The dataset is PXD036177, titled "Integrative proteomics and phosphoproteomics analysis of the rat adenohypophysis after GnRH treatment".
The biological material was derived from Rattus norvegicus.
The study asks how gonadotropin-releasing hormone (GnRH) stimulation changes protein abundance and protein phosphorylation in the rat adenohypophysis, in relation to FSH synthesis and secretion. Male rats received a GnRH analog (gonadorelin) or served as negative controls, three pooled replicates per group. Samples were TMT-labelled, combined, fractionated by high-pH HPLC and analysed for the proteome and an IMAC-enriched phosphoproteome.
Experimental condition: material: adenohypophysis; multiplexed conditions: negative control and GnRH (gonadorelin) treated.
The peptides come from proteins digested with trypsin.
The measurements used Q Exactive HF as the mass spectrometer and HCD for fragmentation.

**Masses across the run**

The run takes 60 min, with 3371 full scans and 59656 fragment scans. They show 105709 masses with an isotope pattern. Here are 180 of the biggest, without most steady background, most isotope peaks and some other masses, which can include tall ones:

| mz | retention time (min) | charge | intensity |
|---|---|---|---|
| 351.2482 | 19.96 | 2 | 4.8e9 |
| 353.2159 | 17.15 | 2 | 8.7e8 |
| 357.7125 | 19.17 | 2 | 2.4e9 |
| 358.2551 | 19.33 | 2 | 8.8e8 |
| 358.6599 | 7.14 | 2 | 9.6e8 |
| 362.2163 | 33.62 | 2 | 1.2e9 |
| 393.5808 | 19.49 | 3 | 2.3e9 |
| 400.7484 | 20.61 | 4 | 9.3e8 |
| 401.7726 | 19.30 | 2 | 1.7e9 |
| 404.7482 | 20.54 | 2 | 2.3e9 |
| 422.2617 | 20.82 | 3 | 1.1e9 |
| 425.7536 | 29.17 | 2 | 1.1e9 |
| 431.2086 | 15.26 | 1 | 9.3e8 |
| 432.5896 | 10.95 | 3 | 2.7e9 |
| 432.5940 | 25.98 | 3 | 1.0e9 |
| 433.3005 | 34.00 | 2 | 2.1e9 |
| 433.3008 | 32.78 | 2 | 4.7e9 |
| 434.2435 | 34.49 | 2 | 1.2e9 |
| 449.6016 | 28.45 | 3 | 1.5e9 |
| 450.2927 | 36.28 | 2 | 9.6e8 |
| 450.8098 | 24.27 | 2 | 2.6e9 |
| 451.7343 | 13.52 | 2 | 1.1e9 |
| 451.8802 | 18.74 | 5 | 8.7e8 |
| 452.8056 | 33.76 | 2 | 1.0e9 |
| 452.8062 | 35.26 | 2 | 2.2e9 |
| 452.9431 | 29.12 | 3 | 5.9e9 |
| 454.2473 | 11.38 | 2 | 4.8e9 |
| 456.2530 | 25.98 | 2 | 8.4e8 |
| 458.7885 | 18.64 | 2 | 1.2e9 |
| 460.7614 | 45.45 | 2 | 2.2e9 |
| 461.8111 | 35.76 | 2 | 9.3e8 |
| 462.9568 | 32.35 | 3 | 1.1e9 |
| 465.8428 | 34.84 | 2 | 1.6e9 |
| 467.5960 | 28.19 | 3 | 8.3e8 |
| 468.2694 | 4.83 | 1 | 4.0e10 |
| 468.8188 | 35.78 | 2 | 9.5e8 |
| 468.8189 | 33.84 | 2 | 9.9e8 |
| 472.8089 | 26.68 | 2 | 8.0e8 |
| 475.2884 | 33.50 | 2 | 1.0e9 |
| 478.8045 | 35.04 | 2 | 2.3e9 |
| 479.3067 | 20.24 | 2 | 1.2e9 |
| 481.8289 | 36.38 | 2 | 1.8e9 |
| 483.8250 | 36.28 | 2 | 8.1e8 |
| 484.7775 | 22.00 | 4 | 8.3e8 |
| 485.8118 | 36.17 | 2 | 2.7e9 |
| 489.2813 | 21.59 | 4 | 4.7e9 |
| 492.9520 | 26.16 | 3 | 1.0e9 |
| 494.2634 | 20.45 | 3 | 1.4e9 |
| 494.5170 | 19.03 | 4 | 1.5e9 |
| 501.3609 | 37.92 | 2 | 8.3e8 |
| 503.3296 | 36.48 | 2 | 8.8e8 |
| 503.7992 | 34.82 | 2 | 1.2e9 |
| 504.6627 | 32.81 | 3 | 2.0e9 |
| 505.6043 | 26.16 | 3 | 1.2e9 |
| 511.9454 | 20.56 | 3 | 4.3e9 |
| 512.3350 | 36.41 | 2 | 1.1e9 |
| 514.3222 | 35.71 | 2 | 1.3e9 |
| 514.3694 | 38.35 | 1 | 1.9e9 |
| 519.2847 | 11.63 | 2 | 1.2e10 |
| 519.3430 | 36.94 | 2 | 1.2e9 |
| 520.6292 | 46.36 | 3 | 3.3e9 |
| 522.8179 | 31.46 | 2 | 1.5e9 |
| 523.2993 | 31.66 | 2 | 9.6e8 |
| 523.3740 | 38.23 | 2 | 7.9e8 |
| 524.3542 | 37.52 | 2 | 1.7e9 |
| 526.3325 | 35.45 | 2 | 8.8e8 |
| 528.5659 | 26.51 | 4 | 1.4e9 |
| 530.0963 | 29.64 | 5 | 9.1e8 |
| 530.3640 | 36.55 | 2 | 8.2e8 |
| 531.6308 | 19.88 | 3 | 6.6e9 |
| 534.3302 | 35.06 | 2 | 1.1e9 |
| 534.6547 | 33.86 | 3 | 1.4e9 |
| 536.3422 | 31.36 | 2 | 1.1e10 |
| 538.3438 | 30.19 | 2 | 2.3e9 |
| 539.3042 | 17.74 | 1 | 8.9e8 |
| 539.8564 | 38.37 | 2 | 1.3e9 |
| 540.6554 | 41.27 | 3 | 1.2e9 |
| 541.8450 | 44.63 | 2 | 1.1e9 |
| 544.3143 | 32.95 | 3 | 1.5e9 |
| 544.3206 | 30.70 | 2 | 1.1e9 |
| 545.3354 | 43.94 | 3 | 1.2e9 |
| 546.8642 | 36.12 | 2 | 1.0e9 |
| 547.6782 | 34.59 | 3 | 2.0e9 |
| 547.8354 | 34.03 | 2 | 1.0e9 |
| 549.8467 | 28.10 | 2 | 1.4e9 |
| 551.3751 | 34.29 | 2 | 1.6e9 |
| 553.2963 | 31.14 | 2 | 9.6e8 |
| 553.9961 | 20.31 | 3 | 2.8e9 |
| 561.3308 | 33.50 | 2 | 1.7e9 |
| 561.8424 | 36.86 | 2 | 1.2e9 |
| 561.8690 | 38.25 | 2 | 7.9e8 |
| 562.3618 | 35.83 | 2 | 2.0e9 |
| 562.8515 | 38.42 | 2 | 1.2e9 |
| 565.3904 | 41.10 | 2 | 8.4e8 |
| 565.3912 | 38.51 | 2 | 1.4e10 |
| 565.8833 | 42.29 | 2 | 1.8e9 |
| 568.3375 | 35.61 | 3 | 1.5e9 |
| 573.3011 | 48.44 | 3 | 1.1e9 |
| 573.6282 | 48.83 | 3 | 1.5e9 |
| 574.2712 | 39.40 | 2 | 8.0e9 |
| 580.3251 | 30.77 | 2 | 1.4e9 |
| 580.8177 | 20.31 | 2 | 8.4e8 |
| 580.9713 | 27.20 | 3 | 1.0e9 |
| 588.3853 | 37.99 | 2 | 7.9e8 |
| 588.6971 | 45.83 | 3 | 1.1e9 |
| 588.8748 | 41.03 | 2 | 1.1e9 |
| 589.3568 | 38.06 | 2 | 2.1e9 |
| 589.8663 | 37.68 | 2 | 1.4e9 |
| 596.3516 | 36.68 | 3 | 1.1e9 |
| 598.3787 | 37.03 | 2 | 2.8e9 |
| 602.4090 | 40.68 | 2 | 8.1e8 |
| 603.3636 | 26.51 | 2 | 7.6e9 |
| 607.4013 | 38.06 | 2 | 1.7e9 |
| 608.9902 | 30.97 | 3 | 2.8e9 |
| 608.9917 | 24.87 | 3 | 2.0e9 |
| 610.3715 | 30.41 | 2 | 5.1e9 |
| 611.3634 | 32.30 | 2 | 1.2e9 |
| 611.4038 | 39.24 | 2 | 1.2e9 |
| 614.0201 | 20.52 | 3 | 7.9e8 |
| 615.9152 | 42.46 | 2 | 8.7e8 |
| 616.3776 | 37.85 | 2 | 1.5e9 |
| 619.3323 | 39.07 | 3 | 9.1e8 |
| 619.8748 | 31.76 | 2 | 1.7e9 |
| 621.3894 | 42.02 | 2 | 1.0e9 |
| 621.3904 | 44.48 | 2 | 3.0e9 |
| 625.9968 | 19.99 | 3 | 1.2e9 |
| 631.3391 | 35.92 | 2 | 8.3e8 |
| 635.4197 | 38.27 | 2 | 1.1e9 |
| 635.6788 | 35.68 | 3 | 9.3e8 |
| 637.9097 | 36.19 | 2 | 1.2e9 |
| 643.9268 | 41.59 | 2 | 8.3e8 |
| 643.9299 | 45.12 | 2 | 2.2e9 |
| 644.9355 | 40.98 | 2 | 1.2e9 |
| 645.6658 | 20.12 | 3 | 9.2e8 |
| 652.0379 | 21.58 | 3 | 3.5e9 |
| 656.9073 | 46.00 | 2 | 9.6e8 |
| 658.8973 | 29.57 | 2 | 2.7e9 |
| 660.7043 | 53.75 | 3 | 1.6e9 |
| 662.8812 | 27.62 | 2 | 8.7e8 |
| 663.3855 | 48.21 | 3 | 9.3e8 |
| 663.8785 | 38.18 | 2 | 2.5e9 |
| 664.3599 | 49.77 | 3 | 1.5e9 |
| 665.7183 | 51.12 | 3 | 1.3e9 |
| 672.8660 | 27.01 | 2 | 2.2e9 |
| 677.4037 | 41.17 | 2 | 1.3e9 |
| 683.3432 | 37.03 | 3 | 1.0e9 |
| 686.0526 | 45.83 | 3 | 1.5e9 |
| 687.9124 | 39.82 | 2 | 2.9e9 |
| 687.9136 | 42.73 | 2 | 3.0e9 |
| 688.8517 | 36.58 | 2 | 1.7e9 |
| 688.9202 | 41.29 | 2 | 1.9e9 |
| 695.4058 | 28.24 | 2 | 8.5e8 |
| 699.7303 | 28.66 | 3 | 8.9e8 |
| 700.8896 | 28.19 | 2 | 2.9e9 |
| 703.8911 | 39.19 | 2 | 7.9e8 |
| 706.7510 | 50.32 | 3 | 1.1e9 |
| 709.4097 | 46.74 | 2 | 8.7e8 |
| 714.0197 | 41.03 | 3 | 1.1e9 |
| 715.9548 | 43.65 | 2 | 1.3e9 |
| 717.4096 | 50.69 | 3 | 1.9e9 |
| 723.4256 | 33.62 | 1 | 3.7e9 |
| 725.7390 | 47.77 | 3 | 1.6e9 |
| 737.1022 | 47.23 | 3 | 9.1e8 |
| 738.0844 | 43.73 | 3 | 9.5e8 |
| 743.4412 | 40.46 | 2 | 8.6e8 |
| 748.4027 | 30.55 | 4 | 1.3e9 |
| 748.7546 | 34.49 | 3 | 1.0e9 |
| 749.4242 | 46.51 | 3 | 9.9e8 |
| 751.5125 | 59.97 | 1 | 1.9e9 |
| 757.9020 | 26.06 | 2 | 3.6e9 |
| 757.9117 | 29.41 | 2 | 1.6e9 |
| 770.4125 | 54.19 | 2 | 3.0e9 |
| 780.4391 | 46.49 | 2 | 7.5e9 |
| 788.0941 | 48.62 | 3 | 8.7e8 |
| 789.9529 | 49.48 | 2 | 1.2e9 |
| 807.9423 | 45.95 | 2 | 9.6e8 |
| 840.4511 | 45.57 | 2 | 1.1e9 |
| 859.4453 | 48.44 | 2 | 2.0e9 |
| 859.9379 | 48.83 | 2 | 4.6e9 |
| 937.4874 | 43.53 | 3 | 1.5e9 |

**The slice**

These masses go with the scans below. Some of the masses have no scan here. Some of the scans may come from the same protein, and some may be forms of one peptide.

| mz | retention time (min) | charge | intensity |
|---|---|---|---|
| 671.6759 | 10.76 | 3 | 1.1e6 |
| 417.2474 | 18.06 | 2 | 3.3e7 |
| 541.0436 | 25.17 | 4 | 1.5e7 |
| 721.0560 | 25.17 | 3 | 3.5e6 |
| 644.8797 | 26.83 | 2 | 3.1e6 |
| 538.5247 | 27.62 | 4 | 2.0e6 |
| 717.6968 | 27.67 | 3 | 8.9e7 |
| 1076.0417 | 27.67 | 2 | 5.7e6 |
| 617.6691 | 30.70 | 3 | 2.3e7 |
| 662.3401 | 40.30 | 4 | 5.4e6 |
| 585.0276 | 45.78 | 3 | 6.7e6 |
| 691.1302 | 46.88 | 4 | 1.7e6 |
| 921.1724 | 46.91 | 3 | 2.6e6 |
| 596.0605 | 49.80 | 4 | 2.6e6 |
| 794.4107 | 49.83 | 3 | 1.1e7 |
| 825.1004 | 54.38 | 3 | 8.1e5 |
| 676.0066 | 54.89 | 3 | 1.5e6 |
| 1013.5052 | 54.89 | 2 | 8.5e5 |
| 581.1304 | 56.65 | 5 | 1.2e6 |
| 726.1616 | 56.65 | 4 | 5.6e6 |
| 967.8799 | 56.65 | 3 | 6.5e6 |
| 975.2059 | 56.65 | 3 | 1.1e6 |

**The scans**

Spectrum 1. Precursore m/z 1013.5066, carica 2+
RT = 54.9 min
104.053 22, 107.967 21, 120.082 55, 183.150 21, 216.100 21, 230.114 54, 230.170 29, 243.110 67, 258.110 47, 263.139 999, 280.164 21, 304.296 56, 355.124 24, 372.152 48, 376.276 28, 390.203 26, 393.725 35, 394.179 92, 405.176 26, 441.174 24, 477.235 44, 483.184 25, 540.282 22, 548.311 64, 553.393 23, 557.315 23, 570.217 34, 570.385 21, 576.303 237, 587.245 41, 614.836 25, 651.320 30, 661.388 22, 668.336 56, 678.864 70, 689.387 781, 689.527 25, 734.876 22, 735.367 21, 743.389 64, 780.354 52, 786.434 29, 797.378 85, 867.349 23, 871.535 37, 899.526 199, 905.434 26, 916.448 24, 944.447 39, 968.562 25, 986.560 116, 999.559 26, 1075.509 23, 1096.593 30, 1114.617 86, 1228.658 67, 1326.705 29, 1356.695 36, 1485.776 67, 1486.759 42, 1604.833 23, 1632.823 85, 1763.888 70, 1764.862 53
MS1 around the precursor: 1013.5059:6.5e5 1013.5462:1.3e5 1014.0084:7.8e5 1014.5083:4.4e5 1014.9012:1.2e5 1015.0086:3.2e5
Candidates:
- (+229.16)-C(+57.02)SVLPLSQNQEFMPF - 0.99
From: Glycine--tRNA ligase (Gars1, Q5I0G4)
Annotated peaks: 263.14 [y2]; 394.18 [y3]; 390.20 [b1]; 477.24 [b2]; 576.30 [b3]; 689.39 [b4]; 786.43 [b5]; 899.53 [b6]; 986.56 [b7]; 1114.62 [b8]; 1228.66 [b9]; 1485.78 [b11]; 1632.82 [b12]; 1763.89 [b13]; 1096.59 [b8-H2O]; 548.31 [a3]; 661.39 [a4]; 871.54 [a6]; 1604.83 [a12]; 216.10 [SQ internal]; 230.11 [QE-CO internal]; 243.11 [QN internal]; 258.11 [QE internal]; 372.15 [NQE internal]; 405.18 [QEF internal]; 540.28 [PLSQN internal]; 668.34 [PLSQNQ internal]; 104.05 [imm M]; 120.08 [imm F]; 230.17 [cleaved tag]

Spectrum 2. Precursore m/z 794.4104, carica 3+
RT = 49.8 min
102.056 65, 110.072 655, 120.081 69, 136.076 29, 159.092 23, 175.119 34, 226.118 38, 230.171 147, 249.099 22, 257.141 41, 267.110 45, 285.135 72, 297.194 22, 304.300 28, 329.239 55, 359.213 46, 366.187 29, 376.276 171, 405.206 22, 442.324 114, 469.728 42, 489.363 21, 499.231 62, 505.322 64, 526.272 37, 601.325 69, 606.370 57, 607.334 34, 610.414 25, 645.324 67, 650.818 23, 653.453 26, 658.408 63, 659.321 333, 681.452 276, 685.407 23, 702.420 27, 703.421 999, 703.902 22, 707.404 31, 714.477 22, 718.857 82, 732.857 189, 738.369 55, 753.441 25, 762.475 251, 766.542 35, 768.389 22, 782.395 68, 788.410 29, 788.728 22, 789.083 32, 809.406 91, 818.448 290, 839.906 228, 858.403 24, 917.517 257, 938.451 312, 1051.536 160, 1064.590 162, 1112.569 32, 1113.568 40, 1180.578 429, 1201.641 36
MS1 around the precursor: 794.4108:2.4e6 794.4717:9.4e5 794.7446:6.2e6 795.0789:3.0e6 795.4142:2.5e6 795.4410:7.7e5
Candidates:
- (+229.16)-EFTMAEIEHFVDPTEK(+229.16) - 0.99
From: Glycine--tRNA ligase (Gars1, Q5I0G4)
Annotated peaks: 376.28 [y1]; 505.32 [y2]; 606.37 [y3]; 703.42 [y4]; 818.45 [y5]; 917.52 [y6]; 1064.59 [y7]; 1201.64 [y8]; 601.33 [y8²⁺]; 359.21 [b1]; 607.33 [b3]; 738.37 [b4]; 809.41 [b5]; 938.45 [b6]; 1051.54 [b7]; 1180.58 [b8]; 659.32 [b9²⁺]; 732.86 [b10²⁺]; 782.40 [b11²⁺]; 839.91 [b12²⁺]; 685.41 [y4-H2O]; 788.41 [prec-H2O³⁺]; 788.73 [prec-NH3³⁺]; 249.10 [EH-H2O internal]; 257.14 [HF-CO internal]; 267.11 [EH internal]; 285.14 [HF internal]; 499.23 [HFVD internal]; 102.06 [imm E]; 110.07 [imm H]; 120.08 [imm F]; 230.17 [cleaved tag]

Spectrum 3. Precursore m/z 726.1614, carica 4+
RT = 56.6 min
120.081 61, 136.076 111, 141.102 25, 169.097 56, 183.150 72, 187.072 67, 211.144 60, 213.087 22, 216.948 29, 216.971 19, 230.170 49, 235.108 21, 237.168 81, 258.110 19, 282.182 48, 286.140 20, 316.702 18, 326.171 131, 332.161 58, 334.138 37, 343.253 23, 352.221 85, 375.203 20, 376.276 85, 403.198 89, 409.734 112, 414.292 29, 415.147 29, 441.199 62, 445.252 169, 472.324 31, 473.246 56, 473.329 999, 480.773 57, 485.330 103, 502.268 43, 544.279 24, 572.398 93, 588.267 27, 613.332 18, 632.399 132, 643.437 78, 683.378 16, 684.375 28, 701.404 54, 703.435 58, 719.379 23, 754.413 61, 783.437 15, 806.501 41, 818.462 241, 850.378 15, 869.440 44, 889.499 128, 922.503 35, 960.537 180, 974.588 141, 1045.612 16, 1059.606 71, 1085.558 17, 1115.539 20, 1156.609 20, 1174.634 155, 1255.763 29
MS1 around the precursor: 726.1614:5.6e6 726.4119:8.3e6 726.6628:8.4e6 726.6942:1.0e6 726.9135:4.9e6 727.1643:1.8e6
Candidates:
- (+229.16)-IAAFADAAVDPIDFPLAPAYAVPK(+229.16) - 0.99
From: Acetyl-CoA acetyltransferase, mitochondrial (Acat1, P17764)
Annotated peaks: 376.28 [y1]; 473.33 [y2]; 237.17 [y2²⁺]; 572.40 [y3]; 643.44 [y4]; 806.50 [y5]; 974.59 [y7]; 1255.76 [y10]; 343.25 [b1]; 414.29 [b2]; 485.33 [b3]; 632.40 [b4]; 703.44 [b5]; 818.46 [b6]; 889.50 [b7]; 960.54 [b8]; 1059.61 [b9]; 1174.63 [b10]; 141.10 [AP-CO internal]; 169.10 [AP internal]; 183.15 [PI-CO internal]; 187.07 [AD internal]; 211.14 [PI internal]; 213.09 [DP internal]; 235.11 [AY internal]; 258.11 [ADA internal]; 282.18 [PLA internal]; 286.14 [AVD internal]; 326.17 [DPI internal]; 332.16 [PAY internal]; 334.14 [FAD internal]; 403.20 [APAY internal]; 441.20 [DPID internal]; 502.27 [PAYAV internal]; 613.33 [PLAPAY internal]; 683.38 [PIDFPL internal]; 120.08 [imm F]; 136.08 [imm Y]; 230.17 [cleaved tag]

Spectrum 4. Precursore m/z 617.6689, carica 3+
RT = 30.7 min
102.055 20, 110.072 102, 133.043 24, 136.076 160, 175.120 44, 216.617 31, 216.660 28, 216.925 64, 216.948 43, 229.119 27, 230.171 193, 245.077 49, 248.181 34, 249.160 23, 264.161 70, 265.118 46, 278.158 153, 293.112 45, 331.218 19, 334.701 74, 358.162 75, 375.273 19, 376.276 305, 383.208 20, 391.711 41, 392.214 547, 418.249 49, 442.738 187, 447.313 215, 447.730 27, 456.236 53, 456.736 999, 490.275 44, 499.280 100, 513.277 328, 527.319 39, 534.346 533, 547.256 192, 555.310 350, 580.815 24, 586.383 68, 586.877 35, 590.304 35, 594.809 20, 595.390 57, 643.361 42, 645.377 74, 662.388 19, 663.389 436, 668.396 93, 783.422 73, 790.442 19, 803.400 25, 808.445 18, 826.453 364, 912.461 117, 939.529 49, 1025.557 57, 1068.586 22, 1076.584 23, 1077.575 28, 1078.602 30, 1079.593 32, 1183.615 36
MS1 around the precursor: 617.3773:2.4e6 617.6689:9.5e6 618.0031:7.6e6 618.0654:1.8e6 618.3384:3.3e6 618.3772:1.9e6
Candidates:
- (+229.16)-TSHIDELYESAK(+229.16) - 0.99
From: Isoform 2 of Glutaminase kidney isoform, mitochondrial (Gls, P13264-2) (or a close relative)
Annotated peaks: 376.28 [y1]; 447.31 [y2]; 534.35 [y3]; 663.39 [y4]; 826.45 [y5]; 939.53 [y6]; 1068.59 [y7]; 1183.62 [y8]; 331.22 [b1]; 418.25 [b2]; 555.31 [b3]; 278.16 [b3²⁺]; 668.40 [b4]; 334.70 [b4²⁺]; 783.42 [b5]; 392.21 [b5²⁺]; 912.46 [b6]; 456.74 [b6²⁺]; 1025.56 [b7]; 513.28 [b7²⁺]; 594.81 [b8²⁺]; 645.38 [y4-H2O]; 808.45 [y5-H2O]; 383.21 [b5-H2O²⁺]; 447.73 [b6-H2O²⁺]; 527.32 [a3]; 229.12 [ID internal]; 245.08 [DE internal]; 265.12 [YE-CO internal]; 293.11 [YE internal]; 358.16 [IDE internal]; 102.06 [imm E]; 110.07 [imm H]; 136.08 [imm Y]; 230.17 [cleaved tag]

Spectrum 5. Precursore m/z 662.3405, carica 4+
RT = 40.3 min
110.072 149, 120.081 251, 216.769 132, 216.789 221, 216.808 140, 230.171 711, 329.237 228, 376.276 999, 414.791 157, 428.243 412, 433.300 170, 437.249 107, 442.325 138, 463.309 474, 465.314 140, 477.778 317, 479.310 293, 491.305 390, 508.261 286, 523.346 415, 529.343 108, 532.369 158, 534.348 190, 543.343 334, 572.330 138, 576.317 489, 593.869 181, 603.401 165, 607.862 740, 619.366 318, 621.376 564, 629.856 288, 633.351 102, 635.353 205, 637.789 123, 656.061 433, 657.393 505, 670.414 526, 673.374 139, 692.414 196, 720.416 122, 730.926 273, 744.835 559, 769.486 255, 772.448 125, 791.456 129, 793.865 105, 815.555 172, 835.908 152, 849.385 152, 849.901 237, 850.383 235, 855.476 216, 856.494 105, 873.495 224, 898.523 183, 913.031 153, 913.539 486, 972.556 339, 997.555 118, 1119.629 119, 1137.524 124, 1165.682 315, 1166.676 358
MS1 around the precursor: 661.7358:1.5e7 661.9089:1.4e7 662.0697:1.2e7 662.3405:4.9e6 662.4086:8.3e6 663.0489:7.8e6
Candidates:
- (+229.16)-TTEWTEC(+57.02)HVDPLLSQQDK(+229.16) with an M+1 precursor - 0.80
From: Thrombospondin type-1 domain-containing protein 7A (Thsd7a, F1MA97), if the peptide is right
Annotated peaks: 376.28 [y1]; 491.31 [y2]; 619.37 [y3]; 1137.52 [b7]; 637.79 [b8²⁺]; 744.84 [b10²⁺]; 849.90 [b12²⁺]; 110.07 [imm H]; 230.17 [cleaved tag]

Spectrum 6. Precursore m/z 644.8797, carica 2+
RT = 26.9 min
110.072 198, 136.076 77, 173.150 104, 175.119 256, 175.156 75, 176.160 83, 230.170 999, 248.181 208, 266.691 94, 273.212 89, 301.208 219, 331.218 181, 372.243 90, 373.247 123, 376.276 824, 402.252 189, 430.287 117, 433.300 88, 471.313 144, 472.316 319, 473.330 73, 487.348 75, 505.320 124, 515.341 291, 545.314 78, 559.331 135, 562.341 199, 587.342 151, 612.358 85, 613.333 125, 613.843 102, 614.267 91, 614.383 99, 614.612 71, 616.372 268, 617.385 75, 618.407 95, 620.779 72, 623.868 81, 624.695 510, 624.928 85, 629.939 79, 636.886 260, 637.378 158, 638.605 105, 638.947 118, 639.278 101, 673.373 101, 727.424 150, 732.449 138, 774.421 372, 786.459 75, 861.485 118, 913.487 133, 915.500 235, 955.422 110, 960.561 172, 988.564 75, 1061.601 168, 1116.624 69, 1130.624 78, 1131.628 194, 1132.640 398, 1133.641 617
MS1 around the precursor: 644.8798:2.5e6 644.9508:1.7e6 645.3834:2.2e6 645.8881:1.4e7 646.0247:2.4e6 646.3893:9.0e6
Candidates:
- (+229.16)-ATLPDADK(+229.16) - 0.95
From: Alpha-actinin-1 (Actn1, Q9Z1P2)
Annotated peaks: 376.28 [y1]; 562.34 [y3]; 774.42 [y5]; 988.56 [y7]; 301.21 [b1]; 402.25 [b2]; 515.34 [b3]; 727.42 [b5]; 913.49 [b7]; 545.31 [y3-NH3]; 273.21 [a1]; 487.35 [a3]; 230.17 [cleaved tag]

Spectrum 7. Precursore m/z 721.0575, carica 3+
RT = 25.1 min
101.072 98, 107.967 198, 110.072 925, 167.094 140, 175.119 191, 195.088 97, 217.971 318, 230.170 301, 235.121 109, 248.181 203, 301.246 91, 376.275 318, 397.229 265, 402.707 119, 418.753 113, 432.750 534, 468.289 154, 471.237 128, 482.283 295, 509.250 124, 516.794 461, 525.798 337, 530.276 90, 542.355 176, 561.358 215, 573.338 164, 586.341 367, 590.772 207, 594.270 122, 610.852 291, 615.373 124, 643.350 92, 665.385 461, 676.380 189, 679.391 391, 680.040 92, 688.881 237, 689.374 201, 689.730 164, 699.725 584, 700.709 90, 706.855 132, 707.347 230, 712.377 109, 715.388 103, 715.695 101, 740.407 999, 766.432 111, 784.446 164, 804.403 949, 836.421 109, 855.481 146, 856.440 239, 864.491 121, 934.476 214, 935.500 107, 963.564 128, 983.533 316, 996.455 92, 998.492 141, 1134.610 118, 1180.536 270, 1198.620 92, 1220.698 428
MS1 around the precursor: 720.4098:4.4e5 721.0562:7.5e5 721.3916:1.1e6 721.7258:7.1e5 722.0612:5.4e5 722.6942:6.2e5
Candidates:
- (+229.16)-VNVHGGAVSLGHPIGM(+15.99)SGAR - 0.99
From: Acetyl-CoA acetyltransferase, mitochondrial (Acat1, P17764)
Annotated peaks: 175.12 [y1]; 594.27 [y6]; 707.35 [y7]; 804.40 [y8]; 402.71 [y8²⁺]; 471.24 [y9²⁺]; 998.49 [y10]; 1198.62 [y12]; 542.36 [b3]; 397.23 [b6²⁺]; 864.49 [b7]; 432.75 [b7²⁺]; 963.56 [b8]; 482.28 [b8²⁺]; 525.80 [b9²⁺]; 1220.70 [b11]; 610.85 [b11²⁺]; 679.39 [b12²⁺]; 784.45 [b14²⁺]; 643.35 [y7-CH4SO]; 740.41 [y8-CH4SO]; 1134.61 [y12-CH4SO]; 516.79 [b9-H2O²⁺]; 573.34 [b10-H2O²⁺]; 301.25 [a1]; 699.73 [prec-CH4SO³⁺]; 715.39 [prec-NH3³⁺]; 167.09 [HG-CO internal]; 195.09 [HG internal]; 235.12 [HP internal]; 110.07 [imm H]; 230.17 [cleaved tag]

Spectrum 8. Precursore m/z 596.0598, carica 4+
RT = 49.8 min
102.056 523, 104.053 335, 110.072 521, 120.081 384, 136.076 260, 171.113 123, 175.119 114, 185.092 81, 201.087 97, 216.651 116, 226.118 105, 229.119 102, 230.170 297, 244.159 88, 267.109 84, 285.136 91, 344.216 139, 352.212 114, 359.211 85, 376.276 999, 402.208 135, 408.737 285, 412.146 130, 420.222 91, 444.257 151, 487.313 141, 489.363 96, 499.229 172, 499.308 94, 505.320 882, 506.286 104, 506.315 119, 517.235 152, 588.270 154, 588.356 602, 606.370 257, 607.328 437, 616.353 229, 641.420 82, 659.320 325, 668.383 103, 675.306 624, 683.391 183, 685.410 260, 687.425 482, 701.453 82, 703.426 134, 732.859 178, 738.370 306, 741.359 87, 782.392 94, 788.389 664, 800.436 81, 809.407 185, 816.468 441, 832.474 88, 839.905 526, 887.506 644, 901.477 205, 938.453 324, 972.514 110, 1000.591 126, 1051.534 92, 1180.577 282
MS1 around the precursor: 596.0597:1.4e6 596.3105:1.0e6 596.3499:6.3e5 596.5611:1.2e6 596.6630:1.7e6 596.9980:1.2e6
Same neutral mass as scan 2, in a different charge state and at about the same time. Shared peaks include that scan's b9²⁺, b10²⁺, b11²⁺, b12²⁺, y1, y2, y3 and y4.
Candidates:
- (+229.16)-EFTMAEIEHFVDPTEK(+229.16) - 0.99
From: Glycine--tRNA ligase (Gars1, Q5I0G4)
Annotated peaks: 376.28 [y1]; 505.32 [y2]; 606.37 [y3]; 703.43 [y4]; 352.21 [y4²⁺]; 359.21 [b1]; 506.29 [b2]; 607.33 [b3]; 738.37 [b4]; 809.41 [b5]; 938.45 [b6]; 1051.53 [b7]; 1180.58 [b8]; 659.32 [b9²⁺]; 732.86 [b10²⁺]; 782.39 [b11²⁺]; 839.91 [b12²⁺]; 487.31 [y2-H2O]; 244.16 [y2-H2O²⁺]; 588.36 [y3-H2O]; 685.41 [y4-H2O]; 800.44 [y5-H2O]; 201.09 [AE internal]; 267.11 [EH internal]; 285.14 [HF internal]; 499.23 [HFVD internal]; 102.06 [imm E]; 104.05 [imm M]; 110.07 [imm H]; 120.08 [imm F]; 230.17 [cleaved tag]

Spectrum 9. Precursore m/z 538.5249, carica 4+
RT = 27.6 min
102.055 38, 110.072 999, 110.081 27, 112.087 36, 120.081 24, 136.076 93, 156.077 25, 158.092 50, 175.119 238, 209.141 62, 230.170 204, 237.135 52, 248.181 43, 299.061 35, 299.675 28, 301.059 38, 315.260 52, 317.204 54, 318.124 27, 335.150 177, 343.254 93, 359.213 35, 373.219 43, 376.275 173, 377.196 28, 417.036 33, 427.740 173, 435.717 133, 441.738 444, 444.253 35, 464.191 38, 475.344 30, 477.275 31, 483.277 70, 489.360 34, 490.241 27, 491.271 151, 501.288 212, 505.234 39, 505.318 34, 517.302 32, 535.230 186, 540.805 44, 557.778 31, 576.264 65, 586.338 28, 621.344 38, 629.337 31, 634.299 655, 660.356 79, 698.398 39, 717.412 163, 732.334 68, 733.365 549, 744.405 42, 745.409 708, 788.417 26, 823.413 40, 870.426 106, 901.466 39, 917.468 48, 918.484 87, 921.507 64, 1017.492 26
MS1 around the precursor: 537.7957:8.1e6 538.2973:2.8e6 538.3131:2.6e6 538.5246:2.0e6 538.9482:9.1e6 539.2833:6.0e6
Candidates:
- (+229.16)-EVYM(+15.99)GNVIQGGEGQAPTR - 0.90
From: Acetyl-CoA acetyltransferase, mitochondrial (Acat1, P17764)
Annotated peaks: 175.12 [y1]; 373.22 [y3]; 444.25 [y4]; 629.34 [y6]; 359.21 [b1]; 621.34 [b3]; 158.09 [y1-NH3]; 102.06 [imm E]; 112.09 [imm R-NH3]; 136.08 [imm Y]; 230.17 [cleaved tag]
Likely interfering peptide: (+229.16)-SPSPFHVVAEC(+57.02)R, charge 3, m/z 538.95; its peaks: 335.15 [y2]; 464.19 [y3]; 501.29 [b3]; 535.23 [y4]; 634.30 [y5]; 733.37 [y6]; 745.41 [b5]; 870.43 [y7]; 1017.49 [y8]

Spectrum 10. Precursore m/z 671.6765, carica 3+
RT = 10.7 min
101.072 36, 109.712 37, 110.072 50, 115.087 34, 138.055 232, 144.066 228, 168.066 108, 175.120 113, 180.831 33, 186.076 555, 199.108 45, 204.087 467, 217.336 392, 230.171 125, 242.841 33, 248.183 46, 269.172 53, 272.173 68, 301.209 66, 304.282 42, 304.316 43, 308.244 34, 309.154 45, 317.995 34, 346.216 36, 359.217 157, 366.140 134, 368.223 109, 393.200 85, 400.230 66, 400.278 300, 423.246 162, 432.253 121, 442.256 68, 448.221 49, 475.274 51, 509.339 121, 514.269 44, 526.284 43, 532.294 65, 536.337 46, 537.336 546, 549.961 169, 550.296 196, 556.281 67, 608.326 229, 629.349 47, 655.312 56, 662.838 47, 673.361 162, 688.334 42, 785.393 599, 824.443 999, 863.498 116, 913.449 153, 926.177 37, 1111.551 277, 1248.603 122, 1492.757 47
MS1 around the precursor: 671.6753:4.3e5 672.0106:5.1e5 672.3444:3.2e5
Candidates:
- (+229.16)-AVHPTQPSSNPAGR with O-linked sugar of composition HexNAc1Hex1 (+365.132 Da); the site is not settled - 0.90
From: Thrombospondin type-1 domain-containing protein 7A (Thsd7a, F1MA97)
Annotated peaks: 175.12 [y1]; 400.23 [y4]; 514.27 [y5]; 688.33 [y7]; 785.39 [y8]; 393.20 [y8²⁺]; 913.45 [y9]; 1111.55 [y11]; 556.28 [y11²⁺]; 1248.60 [y12]; 301.21 [b1]; 400.28 [b2]; 537.34 [b3]; 269.17 [b3²⁺]; 368.22 [b5²⁺]; 863.50 [b6]; 432.25 [b6²⁺]; 673.36 [b11²⁺]; 448.22 [y9-H2O²⁺]; 359.22 [b5-H2O²⁺]; 423.25 [b6-H2O²⁺]; 509.34 [a3]; 138.06 [HexNAc fragment]; 144.07 [HexNAc fragment]; 168.07 [HexNAc-2H2O]; 186.08 [HexNAc-H2O]; 204.09 [HexNAc]; 366.14 [HexHexNAc]; 549.96 [Y0³⁺]; 824.44 [Y0²⁺]; 199.11 [PT internal]; 101.07 [imm Q]; 110.07 [imm H]; 230.17 [cleaved tag]; 550.30 [Y0³⁺ 13C]

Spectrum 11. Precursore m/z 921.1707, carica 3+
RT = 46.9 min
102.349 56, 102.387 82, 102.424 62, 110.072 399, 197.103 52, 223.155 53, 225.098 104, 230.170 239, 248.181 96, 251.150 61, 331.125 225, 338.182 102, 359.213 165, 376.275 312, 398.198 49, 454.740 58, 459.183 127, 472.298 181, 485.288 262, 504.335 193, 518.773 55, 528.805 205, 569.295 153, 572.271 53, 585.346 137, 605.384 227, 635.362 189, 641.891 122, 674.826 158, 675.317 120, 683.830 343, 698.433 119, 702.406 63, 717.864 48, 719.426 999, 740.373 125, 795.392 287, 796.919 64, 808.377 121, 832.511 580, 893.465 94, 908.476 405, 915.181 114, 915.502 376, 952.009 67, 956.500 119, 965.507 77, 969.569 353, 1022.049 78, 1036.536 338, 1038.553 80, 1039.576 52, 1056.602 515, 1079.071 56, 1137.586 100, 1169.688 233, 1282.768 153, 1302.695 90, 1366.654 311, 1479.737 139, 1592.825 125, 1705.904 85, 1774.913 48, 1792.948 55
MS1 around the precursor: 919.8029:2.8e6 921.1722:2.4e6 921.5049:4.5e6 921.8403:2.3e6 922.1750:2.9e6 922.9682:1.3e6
Candidates:
- (+229.16)-EIYC(+57.02)IQTNDILLSHINTQK(+229.16) - 0.99
From: Thrombospondin type-1 domain-containing protein 7A (Thsd7a, F1MA97)
Annotated peaks: 376.28 [y1]; 504.34 [y2]; 605.38 [y3]; 719.43 [y4]; 832.51 [y5]; 969.57 [y6]; 485.29 [y6²⁺]; 1056.60 [y7]; 528.81 [y7²⁺]; 1169.69 [y8]; 585.35 [y8²⁺]; 1282.77 [y9]; 641.89 [y9²⁺]; 698.43 [y10²⁺]; 359.21 [b1]; 472.30 [b2]; 635.36 [b3]; 795.39 [b4]; 908.48 [b5]; 1036.54 [b6]; 1137.59 [b7]; 1366.65 [b9]; 1479.74 [b10]; 1592.83 [b11]; 1705.90 [b12]; 1792.95 [b13]; 965.51 [b14²⁺]; 1022.05 [b15²⁺]; 1079.07 [b16²⁺]; 702.41 [y4-NH3]; 1039.58 [y7-NH3]; 1774.91 [b13-H2O]; 956.50 [b14-H2O²⁺]; 915.50 [prec-NH3³⁺]; 197.10 [SH-CO internal]; 223.16 [HI-CO internal]; 225.10 [SH internal]; 251.15 [HI internal]; 331.13 [TND internal]; 338.18 [LSH internal]; 459.18 [QTND internal]; 110.07 [imm H]; 230.17 [cleaved tag]

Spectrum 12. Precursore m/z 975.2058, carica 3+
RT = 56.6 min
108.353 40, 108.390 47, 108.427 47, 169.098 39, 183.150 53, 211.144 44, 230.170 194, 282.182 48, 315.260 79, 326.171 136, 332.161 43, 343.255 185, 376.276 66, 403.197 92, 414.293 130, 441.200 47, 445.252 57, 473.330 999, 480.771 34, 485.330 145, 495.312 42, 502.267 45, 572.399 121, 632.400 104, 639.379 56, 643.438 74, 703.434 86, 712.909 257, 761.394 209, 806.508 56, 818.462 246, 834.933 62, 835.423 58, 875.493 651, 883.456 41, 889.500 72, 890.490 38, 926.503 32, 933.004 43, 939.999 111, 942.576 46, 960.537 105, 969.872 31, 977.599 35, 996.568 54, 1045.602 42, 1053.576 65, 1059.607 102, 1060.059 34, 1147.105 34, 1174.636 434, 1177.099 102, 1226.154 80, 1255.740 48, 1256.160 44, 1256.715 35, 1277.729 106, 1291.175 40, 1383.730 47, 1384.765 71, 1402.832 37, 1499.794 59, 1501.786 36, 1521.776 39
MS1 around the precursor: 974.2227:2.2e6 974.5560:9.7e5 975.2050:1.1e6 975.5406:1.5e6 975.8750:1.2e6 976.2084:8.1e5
Candidates: not identified

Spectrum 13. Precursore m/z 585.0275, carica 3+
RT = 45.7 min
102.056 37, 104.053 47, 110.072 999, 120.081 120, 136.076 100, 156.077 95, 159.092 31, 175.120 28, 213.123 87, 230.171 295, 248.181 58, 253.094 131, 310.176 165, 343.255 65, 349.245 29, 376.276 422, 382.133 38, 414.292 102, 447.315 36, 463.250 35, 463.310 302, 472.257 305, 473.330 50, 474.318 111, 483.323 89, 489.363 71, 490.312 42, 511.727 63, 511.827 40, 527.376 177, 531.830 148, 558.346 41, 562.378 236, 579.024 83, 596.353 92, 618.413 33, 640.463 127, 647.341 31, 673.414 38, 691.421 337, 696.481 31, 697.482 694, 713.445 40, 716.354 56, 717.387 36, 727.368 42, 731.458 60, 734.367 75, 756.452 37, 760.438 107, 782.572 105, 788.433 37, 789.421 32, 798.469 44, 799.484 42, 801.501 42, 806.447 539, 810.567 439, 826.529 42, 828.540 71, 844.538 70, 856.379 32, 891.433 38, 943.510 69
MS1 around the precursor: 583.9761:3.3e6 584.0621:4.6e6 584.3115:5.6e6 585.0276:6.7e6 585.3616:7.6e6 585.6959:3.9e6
Candidates:
- (+229.16)-LAILGIHN(+0.98)EVSK(+229.16) - 0.99
From: Alpha-actinin-1 (Actn1, Q9Z1P2)
Annotated peaks: 376.28 [y1]; 463.31 [y2]; 562.38 [y3]; 691.42 [y4]; 806.45 [y5]; 943.51 [y6]; 472.26 [y6²⁺]; 343.26 [b1]; 414.29 [b2]; 527.38 [b3]; 640.46 [b4]; 697.48 [b5]; 810.57 [b6]; 474.32 [b7²⁺]; 531.83 [b8²⁺]; 596.35 [b9²⁺]; 673.41 [y4-H2O]; 788.43 [y5-H2O]; 789.42 [y5-NH3]; 463.25 [y6-H2O²⁺]; 782.57 [a6]; 579.02 [prec-H2O³⁺]; 253.09 [HN(+0.98) internal]; 382.13 [HN(+0.98)E internal]; 102.06 [imm E]; 110.07 [imm H]; 230.17 [cleaved tag]

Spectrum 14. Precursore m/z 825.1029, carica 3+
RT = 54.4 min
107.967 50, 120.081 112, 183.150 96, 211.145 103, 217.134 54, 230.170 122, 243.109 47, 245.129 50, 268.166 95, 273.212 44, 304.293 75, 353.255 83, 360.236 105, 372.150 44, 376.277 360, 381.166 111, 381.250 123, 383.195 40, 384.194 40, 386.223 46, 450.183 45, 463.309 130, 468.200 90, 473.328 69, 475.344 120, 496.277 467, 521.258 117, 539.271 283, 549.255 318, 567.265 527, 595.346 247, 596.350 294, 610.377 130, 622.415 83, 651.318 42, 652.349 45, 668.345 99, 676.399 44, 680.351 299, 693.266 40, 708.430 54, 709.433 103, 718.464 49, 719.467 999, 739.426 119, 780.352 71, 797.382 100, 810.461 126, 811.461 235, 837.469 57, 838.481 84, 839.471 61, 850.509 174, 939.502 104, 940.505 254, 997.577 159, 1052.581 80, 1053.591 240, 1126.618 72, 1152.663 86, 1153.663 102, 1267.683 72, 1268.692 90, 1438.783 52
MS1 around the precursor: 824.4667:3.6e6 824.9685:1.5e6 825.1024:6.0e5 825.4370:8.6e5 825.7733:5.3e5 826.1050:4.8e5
Candidates:
- (+229.16)-C(+47.98)SVLPLSQNQEFMPFVK(+229.16) - 0.90
From: Glycine--tRNA ligase (Gars1, Q5I0G4)
Annotated peaks: 376.28 [y1]; 475.34 [y2]; 622.42 [y3]; 719.47 [y4]; 360.24 [y4²⁺]; 850.51 [y5]; 997.58 [y6]; 1126.62 [y7]; 381.17 [b1]; 468.20 [b2]; 567.27 [b3]; 680.35 [b4]; 450.18 [b2-H2O]; 549.26 [b3-H2O]; 539.27 [a3]; 183.15 [LP-CO internal]; 211.15 [LP internal]; 217.13 [PF-CO internal]; 243.11 [QN internal]; 245.13 [PF internal]; 372.15 [NQE internal]; 120.08 [imm F]; 230.17 [cleaved tag]

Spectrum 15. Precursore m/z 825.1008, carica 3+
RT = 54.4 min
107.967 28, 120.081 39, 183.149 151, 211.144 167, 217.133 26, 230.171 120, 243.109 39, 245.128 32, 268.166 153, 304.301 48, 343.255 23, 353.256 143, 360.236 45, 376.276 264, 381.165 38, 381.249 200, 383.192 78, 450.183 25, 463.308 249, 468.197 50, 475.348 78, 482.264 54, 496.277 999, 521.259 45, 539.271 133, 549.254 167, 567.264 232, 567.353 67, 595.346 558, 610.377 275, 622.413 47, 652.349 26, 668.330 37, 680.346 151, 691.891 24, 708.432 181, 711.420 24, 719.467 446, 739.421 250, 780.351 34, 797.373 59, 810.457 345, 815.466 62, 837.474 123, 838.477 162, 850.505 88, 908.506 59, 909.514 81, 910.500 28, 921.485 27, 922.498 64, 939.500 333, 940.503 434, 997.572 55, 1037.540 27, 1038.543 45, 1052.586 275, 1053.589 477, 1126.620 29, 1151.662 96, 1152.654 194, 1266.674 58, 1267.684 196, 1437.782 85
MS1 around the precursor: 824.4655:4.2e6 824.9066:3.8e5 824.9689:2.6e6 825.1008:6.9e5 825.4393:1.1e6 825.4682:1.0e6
Same precursor as scan 14 and at about the same time. Recurring here: scan 14's y1, y2, y3, y4, y4²⁺, y5, y6 and y7.
Candidates:
- (+229.16)-C(+47.98)SVLPLSQNQEFMPFVK(+229.16) - 0.90
From: Glycine--tRNA ligase (Gars1, Q5I0G4)
Annotated peaks: 376.28 [y1]; 475.35 [y2]; 622.41 [y3]; 719.47 [y4]; 360.24 [y4²⁺]; 850.51 [y5]; 997.57 [y6]; 1126.62 [y7]; 381.17 [b1]; 468.20 [b2]; 567.26 [b3]; 680.35 [b4]; 450.18 [b2-H2O]; 549.25 [b3-H2O]; 539.27 [a3]; 120.08 [imm F]; 230.17 [cleaved tag]

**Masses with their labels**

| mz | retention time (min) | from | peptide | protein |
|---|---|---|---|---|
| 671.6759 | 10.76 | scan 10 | (+229.16)-AVHPTQPSSNPAGR + O-linked sugar of composition HexNAc1Hex1 (+365.132 Da) (site open) | Thsd7a |
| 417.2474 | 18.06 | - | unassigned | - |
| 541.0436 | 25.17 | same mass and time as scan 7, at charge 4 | (+229.16)-VNVHGGAVSLGHPIGM(+15.99)SGAR | Acat1 |
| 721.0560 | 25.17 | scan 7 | (+229.16)-VNVHGGAVSLGHPIGM(+15.99)SGAR | Acat1 |
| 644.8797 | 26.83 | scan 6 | (+229.16)-ATLPDADK(+229.16) | Actn1 |
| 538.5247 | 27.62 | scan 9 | (+229.16)-EVYM(+15.99)GNVIQGGEGQAPTR | Acat1 |
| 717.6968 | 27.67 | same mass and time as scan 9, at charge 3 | (+229.16)-EVYM(+15.99)GNVIQGGEGQAPTR | Acat1 |
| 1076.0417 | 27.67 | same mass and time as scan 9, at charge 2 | (+229.16)-EVYM(+15.99)GNVIQGGEGQAPTR | Acat1 |
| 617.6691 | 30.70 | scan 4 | (+229.16)-TSHIDELYESAK(+229.16) | Gls (or a close relative) |
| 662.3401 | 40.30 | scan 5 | (+229.16)-TTEWTEC(+57.02)HVDPLLSQQDK(+229.16) with an M+1 precursor (uncertain) | Thsd7a, if the peptide is right |
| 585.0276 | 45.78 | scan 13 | (+229.16)-LAILGIHN(+0.98)EVSK(+229.16) | Actn1 |
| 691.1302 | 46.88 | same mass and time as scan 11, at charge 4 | (+229.16)-EIYC(+57.02)IQTNDILLSHINTQK(+229.16) | Thsd7a |
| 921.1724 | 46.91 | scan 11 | (+229.16)-EIYC(+57.02)IQTNDILLSHINTQK(+229.16) | Thsd7a |
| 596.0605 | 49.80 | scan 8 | (+229.16)-EFTMAEIEHFVDPTEK(+229.16) | Gars1 |
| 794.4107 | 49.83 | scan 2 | (+229.16)-EFTMAEIEHFVDPTEK(+229.16) | Gars1 |
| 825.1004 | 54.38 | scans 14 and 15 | (+229.16)-C(+47.98)SVLPLSQNQEFMPFVK(+229.16) | Gars1 |
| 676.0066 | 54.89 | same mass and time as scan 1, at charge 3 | (+229.16)-C(+57.02)SVLPLSQNQEFMPF | Gars1 |
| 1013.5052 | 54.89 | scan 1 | (+229.16)-C(+57.02)SVLPLSQNQEFMPF | Gars1 |
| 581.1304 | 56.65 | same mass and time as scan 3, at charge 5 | (+229.16)-IAAFADAAVDPIDFPLAPAYAVPK(+229.16) | Acat1 |
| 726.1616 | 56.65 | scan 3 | (+229.16)-IAAFADAAVDPIDFPLAPAYAVPK(+229.16) | Acat1 |
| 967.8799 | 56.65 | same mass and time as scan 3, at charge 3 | (+229.16)-IAAFADAAVDPIDFPLAPAYAVPK(+229.16) | Acat1 |
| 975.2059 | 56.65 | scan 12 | unassigned | - |

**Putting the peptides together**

- Scans 1, 2, 8, 14 and 15: 3 peptides of Glycine--tRNA ligase (Gars1, Q5I0G4). These scans cover residues 334-349 and 605-621 of its 728 residues.
- Scans 3, 7 and 9: 3 peptides of Acetyl-CoA acetyltransferase, mitochondrial (Acat1, P17764). These scans cover residues 85-102, 309-332 and 371-390 of its 424 residues.
- Scans 6 and 13: 2 peptides of Alpha-actinin-1 (Actn1, Q9Z1P2). These scans cover residues 556-563 and 566-577 of its 892 residues.
- Scans 10 and 11: 2 peptides of Thrombospondin type-1 domain-containing protein 7A (Thsd7a, F1MA97). These scans cover residues 452-470 and 1564-1577 of its 1645 residues. Scan 5 may belong here too.